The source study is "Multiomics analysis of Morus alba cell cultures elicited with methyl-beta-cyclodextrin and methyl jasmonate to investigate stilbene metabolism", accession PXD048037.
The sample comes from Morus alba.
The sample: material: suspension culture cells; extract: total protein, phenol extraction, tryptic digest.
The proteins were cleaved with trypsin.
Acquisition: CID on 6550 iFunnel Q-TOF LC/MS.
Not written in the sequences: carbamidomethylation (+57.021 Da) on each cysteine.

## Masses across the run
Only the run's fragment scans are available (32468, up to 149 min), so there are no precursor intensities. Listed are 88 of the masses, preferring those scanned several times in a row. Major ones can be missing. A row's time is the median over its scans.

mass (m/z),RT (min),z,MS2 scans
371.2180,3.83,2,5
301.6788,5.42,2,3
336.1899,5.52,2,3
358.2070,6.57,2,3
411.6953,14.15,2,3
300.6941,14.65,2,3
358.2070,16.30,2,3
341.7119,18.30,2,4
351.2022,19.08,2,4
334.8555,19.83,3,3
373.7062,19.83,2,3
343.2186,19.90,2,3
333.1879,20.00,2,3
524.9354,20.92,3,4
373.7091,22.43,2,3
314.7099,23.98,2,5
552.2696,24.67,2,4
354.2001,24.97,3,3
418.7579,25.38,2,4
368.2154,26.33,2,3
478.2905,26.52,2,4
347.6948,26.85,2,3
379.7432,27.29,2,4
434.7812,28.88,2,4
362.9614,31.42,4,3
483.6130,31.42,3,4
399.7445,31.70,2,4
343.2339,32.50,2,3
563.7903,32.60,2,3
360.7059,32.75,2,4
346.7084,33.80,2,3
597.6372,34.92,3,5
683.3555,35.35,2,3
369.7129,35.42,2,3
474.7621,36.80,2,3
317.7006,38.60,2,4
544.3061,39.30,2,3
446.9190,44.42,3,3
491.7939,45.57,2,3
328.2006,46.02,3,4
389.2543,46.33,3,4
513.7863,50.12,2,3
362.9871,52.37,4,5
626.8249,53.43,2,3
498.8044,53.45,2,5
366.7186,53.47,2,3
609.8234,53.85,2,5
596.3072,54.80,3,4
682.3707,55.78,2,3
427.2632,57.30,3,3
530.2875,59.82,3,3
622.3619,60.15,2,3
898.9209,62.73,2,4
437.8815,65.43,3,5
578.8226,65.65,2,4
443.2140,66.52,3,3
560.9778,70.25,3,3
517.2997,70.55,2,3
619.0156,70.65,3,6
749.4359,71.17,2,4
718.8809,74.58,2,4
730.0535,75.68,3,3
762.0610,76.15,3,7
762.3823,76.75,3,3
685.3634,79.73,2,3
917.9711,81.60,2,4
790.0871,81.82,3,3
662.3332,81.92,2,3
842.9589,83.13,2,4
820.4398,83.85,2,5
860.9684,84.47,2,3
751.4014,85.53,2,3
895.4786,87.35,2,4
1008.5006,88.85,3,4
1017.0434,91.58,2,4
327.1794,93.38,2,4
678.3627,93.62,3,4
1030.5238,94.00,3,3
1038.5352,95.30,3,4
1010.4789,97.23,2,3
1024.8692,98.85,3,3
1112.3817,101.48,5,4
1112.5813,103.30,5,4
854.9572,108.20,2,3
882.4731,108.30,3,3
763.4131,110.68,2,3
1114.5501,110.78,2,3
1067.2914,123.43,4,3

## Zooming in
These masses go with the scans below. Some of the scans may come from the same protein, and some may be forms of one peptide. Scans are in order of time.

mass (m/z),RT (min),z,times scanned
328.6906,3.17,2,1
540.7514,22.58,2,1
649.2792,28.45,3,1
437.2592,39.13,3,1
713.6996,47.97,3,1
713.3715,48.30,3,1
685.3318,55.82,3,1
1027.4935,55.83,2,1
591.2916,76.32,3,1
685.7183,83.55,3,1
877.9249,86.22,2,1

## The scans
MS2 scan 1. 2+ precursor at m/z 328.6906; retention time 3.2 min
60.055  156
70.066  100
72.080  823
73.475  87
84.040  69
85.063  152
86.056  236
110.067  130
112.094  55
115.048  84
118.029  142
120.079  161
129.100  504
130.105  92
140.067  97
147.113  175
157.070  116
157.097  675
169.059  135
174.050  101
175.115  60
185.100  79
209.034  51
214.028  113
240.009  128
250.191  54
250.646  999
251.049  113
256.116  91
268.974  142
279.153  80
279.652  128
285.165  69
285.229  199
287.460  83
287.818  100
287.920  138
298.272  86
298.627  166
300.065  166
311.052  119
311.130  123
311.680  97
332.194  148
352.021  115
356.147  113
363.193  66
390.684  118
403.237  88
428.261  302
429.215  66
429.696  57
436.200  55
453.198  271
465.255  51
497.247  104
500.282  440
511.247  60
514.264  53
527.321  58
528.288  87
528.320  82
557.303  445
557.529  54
Candidate peptides:
1) VGPAANK, probability 95%
From: Polyadenylate-binding protein RBP45 (L484_017833, W9QQ20, Morus notabilis)
Identified fragments:
mz,ion
70.066,Imm-P
72.080,Imm-V
147.113,y1
157.097,b2
250.646,y5^2+
279.153,y6^2+
332.194,y3
403.237,y4
500.282,y5
557.303,y6

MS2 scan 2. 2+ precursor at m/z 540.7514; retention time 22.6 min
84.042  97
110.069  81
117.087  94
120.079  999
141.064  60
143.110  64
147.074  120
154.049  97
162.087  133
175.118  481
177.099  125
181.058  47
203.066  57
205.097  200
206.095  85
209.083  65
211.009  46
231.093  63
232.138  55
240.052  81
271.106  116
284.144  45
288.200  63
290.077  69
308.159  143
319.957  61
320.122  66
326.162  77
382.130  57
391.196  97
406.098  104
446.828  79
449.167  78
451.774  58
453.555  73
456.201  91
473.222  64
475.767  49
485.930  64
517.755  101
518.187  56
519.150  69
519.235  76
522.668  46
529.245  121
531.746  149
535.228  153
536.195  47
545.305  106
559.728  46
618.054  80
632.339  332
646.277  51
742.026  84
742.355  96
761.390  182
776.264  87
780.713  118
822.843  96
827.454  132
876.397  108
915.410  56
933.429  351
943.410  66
Candidate peptides:
1) FGDESEQLR, probability 80%
2) FGDESEQIR, probability 15%
From: Polyadenylate-binding protein RBP45 (L484_017833, W9QQ20, Morus notabilis)
Identified fragments under the best match:
mz,ion
120.079,Imm-F
175.118,y1
177.099,a2
205.097,b2
288.200,y2
308.159,y5-17^2+
320.122,b3
449.167,b4
518.187,b5-18
531.746,prec-18^2+
536.195,b5
545.305,y4
632.339,y5
761.390,y6
776.264,b7-17
876.397,y7
915.410,y8-18
933.429,y8

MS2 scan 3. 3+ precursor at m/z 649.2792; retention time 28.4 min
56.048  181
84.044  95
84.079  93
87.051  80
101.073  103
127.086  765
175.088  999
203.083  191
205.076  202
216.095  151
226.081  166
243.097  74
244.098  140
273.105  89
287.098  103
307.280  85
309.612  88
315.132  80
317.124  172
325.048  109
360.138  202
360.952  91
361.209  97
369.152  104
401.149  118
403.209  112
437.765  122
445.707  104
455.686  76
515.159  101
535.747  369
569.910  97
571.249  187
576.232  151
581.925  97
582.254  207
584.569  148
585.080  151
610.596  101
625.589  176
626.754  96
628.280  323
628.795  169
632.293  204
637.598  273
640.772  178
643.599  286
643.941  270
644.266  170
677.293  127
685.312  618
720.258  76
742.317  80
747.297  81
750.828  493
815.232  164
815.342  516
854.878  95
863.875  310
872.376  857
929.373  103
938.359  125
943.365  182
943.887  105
Candidate peptides:
1) AMNEMNGQYCSTRPMR, probability 90%
From: Polyadenylate-binding protein RBP45 (L484_017833, W9QQ20, Morus notabilis)
Identified fragments:
mz,ion
84.044,Imm-E-18
175.088,a2
203.083,b2
317.124,b3
403.209,y3
445.707,y7-17^2+
535.747,y8^2+
625.589,y15^3+
628.280,y10^2+
643.599,prec-17^3+
685.312,y11^2+
742.317,y12-17^2+
750.828,y12^2+
815.342,y13^2+
863.875,y14-17^2+
872.376,y14^2+
929.373,y15-17^2+

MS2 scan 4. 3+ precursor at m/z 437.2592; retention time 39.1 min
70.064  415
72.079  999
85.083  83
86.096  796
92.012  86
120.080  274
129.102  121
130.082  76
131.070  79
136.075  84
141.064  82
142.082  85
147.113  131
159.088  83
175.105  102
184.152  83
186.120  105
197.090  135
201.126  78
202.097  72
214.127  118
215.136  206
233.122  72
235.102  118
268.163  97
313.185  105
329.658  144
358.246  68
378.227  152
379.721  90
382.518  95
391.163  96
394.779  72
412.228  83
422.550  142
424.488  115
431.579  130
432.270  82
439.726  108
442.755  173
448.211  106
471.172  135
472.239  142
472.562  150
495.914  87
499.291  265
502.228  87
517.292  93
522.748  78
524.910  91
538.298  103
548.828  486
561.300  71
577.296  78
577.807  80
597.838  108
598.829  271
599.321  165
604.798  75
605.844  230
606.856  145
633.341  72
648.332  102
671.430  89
Candidate peptides:
1) VNVLELQRPNK, probability 99%
From: Putative LRR receptor-like serine/threonine-protein kinase (L484_023079, W9RUF7, Morus notabilis)
Identified fragments:
mz,ion
70.064,Imm-P
72.079,Imm-V
86.096,Imm-L/I
129.102,y1-18
147.113,y1
186.120,a2
197.090,b2-17
313.185,b3
378.227,y6^2+
431.579,prec-17^3+
442.755,y7^2+
499.291,y8^2+
548.828,y9^2+
605.844,y10^2+

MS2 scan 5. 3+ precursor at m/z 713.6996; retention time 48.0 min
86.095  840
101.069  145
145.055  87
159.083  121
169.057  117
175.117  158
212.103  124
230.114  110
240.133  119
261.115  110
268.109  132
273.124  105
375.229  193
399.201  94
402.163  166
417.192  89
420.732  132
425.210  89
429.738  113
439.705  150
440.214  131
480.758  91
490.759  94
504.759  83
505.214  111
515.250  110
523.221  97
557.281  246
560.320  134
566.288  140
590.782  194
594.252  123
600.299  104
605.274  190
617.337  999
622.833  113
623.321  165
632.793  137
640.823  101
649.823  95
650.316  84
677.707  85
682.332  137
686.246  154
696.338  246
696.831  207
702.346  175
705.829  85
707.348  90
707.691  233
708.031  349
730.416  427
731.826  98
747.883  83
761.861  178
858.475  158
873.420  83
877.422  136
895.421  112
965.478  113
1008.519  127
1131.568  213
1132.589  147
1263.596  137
Candidate peptides:
1) ANAEHALSTLN[+0.9840]GTQLGGQSIR, probability 95%
From: Polyadenylate-binding protein RBP45 (L484_017833, W9QQ20, Morus notabilis)
Identified fragments:
mz,ion
86.095,Imm-L/I
101.069,Imm-Q
169.057,b2-17
175.117,y1
212.103,int(TQ-18)
230.114,int(TQ)
375.229,y3
402.163,int(N[+0.9840]GTQ)
420.732,y8-18^2+
429.738,y8^2+
439.705,b9-17^2+
504.759,b10^2+
505.214,b5-18
523.221,b5
557.281,y11-18^2+
560.320,y5
566.288,y11^2+
590.782,b12^2+
594.252,b6
600.299,y6-17
617.337,y6
622.833,y12^2+
632.793,b13-17^2+
696.338,b14-18^2+
696.831,b14-17^2+
707.348,b7
707.691,prec-18^3+
708.031,prec-17^3+
730.416,y7
761.861,b15^2+
858.475,y8
877.422,b9-18
895.421,b9
1008.519,b10
1131.568,y11
1263.596,b13-18

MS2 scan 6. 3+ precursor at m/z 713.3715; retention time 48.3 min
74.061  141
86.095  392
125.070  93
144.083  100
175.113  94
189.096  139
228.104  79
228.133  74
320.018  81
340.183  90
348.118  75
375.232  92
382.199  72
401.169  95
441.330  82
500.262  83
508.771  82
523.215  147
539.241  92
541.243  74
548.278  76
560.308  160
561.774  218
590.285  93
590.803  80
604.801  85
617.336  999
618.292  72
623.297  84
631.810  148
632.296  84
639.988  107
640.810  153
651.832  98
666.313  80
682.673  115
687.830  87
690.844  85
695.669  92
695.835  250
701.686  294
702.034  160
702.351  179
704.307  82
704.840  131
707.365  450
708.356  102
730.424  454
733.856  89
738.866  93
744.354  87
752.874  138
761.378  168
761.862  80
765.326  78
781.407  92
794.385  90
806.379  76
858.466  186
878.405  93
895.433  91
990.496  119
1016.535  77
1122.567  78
Compared with scan 5, this peptide measures about 0.98 Da lighter. Shared peaks include scan 5's b5, b9, y3, y5, y6, y7 and y8. Shifted by that mass, divided by the ion's charge: that scan's b12^2+ to 590.285, b15^2+ to 761.378.
Candidate peptides:
1) ANAEHALSTLNGTQLGGQSIR, probability 90%
From: Polyadenylate-binding protein RBP45 (L484_017833, W9QQ20, Morus notabilis)
Identified fragments:
mz,ion
86.095,Imm-L/I
228.133,int(LN)
375.232,y3
500.262,y10-17^2+
508.771,y10^2+
523.215,b5
560.308,y5
561.774,b11^2+
590.285,b12^2+
617.336,y6
631.810,b13-18^2+
632.296,b13-17^2+
640.810,b13^2+
695.835,b14-18^2+
704.840,b14^2+
707.365,prec-18^3+
730.424,y7
752.874,b15-17^2+
761.378,b15^2+
794.385,b8
858.466,y8
878.405,b9-17
895.433,b9
990.496,b10-18
1016.535,y10
1122.567,b11

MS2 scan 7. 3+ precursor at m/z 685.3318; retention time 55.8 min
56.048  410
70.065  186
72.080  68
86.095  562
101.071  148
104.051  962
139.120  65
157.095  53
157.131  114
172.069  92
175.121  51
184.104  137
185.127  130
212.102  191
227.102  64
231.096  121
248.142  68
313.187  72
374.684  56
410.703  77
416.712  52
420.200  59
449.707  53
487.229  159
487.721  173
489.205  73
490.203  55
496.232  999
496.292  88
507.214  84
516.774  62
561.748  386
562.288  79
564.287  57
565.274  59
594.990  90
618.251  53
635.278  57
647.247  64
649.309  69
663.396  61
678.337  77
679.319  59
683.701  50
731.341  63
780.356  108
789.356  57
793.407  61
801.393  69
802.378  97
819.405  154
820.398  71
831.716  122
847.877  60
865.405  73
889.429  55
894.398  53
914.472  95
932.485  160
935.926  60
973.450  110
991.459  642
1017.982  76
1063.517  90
Candidate peptides:
1) ALQTYNGALMPNTDQNFR, probability 99%
From: Polyadenylate-binding protein RBP45 (L484_017833, W9QQ20, Morus notabilis)
Identified fragments:
mz,ion
70.065,Imm-P
86.095,Imm-L/I
101.071,Imm-Q
104.051,Imm-M
157.131,a2
172.069,int(NG)
175.121,y1
185.127,b2
212.102,int(PN)
313.187,b3
487.229,y8-18^2+
487.721,y8-17^2+
496.232,y8^2+
561.748,y9^2+
564.287,y4
679.319,y5
731.341,b7-17
780.356,y6
801.393,b8-18
802.378,b8-17
819.405,b8
894.398,y7
914.472,b9-18
932.485,b9
973.450,y8-18
991.459,y8
1063.517,b10

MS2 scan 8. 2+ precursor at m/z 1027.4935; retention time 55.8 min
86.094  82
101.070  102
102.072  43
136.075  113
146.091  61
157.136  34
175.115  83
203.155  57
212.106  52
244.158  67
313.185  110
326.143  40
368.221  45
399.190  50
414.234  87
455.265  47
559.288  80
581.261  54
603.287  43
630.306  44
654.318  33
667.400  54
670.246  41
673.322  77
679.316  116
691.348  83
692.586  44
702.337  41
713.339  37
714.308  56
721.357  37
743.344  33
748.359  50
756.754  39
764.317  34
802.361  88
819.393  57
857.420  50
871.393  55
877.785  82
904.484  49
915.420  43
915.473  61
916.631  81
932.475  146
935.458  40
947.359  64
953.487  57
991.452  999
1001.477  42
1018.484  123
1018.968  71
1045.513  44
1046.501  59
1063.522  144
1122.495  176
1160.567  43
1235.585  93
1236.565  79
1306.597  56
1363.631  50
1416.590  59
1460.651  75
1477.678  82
The same neutral mass as scan 7, in a different charge state and at about the same time. Shared peaks include scan 7's b3, b8, b9, b10, y1, y5 and y8.
Candidate peptides:
1) ALQTYNGALMPNTDQNFR, probability 99%
From: Polyadenylate-binding protein RBP45 (L484_017833, W9QQ20, Morus notabilis)
Identified fragments:
mz,ion
86.094,Imm-L/I
101.070,Imm-Q
136.075,Imm-Y
157.136,a2
175.115,y1
313.185,b3
414.234,b4
559.288,b5-18
673.322,b6-18
679.316,y5
691.348,b6
748.359,b7
802.361,b8-17
819.393,b8
871.393,y15^2+
904.484,a9
932.475,b9
991.452,y8
1018.484,prec-18^2+
1018.968,prec-17^2+
1045.513,b10-18
1046.501,b10-17
1063.522,b10
1122.495,y9
1160.567,b11
1235.585,y10
1306.597,y11
1363.631,y12
1460.651,y13-17
1477.678,y13

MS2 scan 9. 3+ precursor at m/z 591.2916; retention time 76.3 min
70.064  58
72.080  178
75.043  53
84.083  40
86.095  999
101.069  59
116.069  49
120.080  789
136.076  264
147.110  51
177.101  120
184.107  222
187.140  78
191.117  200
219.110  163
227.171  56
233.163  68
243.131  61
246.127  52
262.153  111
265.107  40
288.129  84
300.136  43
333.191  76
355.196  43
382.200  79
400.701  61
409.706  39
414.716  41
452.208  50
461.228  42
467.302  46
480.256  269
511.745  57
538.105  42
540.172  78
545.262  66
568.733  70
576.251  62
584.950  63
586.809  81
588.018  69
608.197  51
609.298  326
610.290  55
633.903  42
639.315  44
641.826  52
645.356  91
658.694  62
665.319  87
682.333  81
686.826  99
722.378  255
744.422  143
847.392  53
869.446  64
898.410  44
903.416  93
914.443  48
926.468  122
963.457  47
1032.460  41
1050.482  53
Candidate peptides:
1) QTGLPEGYGFIEFASR, probability 99%
From: Polyadenylate-binding protein RBP45 (L484_017833, W9QQ20, Morus notabilis)
Identified fragments:
mz,ion
70.064,Imm-P
86.095,Imm-L/I
101.069,a1
120.080,Imm-F
136.076,Imm-Y
191.117,int(FA-28)
219.110,int(FA)
243.131,int(IE)
262.153,y2
333.191,y3
480.256,y4
545.262,y9^2+
609.298,y5
665.319,b7-18
686.826,y12^2+
722.378,y6
869.446,y7
903.416,b9
926.468,y8
1032.460,b10-18
1050.482,b10

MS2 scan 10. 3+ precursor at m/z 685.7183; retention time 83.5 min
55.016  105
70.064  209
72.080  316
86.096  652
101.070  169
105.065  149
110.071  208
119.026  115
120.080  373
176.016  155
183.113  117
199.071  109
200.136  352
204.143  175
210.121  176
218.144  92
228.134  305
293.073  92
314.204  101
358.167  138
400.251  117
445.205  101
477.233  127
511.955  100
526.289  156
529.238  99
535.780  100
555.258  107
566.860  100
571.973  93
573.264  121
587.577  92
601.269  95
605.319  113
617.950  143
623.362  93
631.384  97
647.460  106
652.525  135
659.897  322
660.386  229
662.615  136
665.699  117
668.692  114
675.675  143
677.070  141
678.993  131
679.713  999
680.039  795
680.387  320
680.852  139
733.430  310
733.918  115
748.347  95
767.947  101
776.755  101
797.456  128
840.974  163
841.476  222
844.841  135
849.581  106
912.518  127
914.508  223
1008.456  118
Candidate peptides:
1) QVFSQFGELVHVKIPVGK[+43.0058], probability 40%
From: Polyadenylate-binding protein RBP45 (L484_017833, W9QQ20, Morus notabilis), if the peptide is right
Identified fragments:
mz,ion
70.064,Imm-P
72.080,Imm-V
86.096,Imm-L/I
101.070,a1
110.071,Imm-H
120.080,Imm-F
210.121,b2-18
228.134,b2
445.205,b4-17
566.860,y10^2+
573.264,b5-17
631.384,y11^2+
659.897,y12^2+
679.713,prec-18^3+
680.039,prec-17^3+
733.430,y13^2+
797.456,y14^2+
840.974,y15^2+
841.476,y15^2+ isotope
914.508,y16^2+

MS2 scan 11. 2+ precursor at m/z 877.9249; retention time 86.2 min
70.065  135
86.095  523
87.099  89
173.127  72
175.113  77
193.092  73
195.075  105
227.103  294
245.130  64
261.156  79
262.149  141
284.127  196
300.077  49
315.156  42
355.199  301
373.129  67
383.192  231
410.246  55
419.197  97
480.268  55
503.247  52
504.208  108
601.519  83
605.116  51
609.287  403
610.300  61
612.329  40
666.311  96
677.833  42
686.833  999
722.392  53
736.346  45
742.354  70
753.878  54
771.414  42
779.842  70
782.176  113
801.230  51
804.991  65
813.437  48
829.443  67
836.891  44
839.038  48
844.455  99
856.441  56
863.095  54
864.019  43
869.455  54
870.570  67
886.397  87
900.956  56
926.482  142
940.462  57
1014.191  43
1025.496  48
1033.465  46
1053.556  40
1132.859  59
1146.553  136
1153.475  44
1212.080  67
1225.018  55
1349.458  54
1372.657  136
Relative to scan 9, this peptide measures about 17.02 Da lighter. The peaks in common include scan 9's y2, y6, y7, y8 and y12^2+. Moved by the same mass: that scan's b9 to 886.397, b10 to 1033.465.
Candidate peptides:
1) [-17.0265]-QTGLPEGYGFIEFASR, probability 99%
From: Polyadenylate-binding protein RBP45 (L484_017833, W9QQ20, Morus notabilis)
Identified fragments:
mz,ion
70.065,Imm-P
86.095,Imm-L/I
87.099,Imm-L/I isotope
195.075,b2-18
227.103,int(PE)
262.149,y2
284.127,int(PEG)
355.199,a4
383.192,b4
504.208,int(PEGYG)
609.287,b6
666.311,b7
677.833,y12-18^2+
686.833,y12^2+
722.392,y6
869.455,y7
886.397,b9
926.482,y8
1033.465,b10
1146.553,b11
1372.657,y12

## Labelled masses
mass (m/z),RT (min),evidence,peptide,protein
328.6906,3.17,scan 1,VGPAANK,Polyadenylate-binding protein RBP45 (W9QQ20)
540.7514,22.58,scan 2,FGDESEQLR (I or L uncertain),Polyadenylate-binding protein RBP45 (W9QQ20)
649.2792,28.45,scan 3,AMNEMNGQYCSTRPMR,Polyadenylate-binding protein RBP45 (W9QQ20)
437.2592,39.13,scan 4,VNVLELQRPNK,Putative LRR receptor-like serine/threonine-protein kinase (W9RUF7)
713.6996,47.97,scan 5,ANAEHALSTLN[+0.9840]GTQLGGQSIR,Polyadenylate-binding protein RBP45 (W9QQ20)
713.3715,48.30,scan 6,ANAEHALSTLNGTQLGGQSIR,Polyadenylate-binding protein RBP45 (W9QQ20)
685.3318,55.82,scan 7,ALQTYNGALMPNTDQNFR,Polyadenylate-binding protein RBP45 (W9QQ20)
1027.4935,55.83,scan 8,ALQTYNGALMPNTDQNFR,Polyadenylate-binding protein RBP45 (W9QQ20)
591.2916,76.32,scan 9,QTGLPEGYGFIEFASR,Polyadenylate-binding protein RBP45 (W9QQ20)
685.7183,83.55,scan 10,QVFSQFGELVHVKIPVGK[+43.0058] (only a guess),"Polyadenylate-binding protein RBP45 (W9QQ20), if the peptide is right"
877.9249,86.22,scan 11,[-17.0265]-QTGLPEGYGFIEFASR,Polyadenylate-binding protein RBP45 (W9QQ20)

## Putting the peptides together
- Scans 1, 2, 3, 5, 6, 7, 8, 9 and 11: 6 peptides of Polyadenylate-binding protein RBP45 (L484_017833, W9QQ20, Morus notabilis). These scans cover residues 109-124, 130-147, 215-246 and 320-340 of its 543 residues. Scan 10 may belong here too.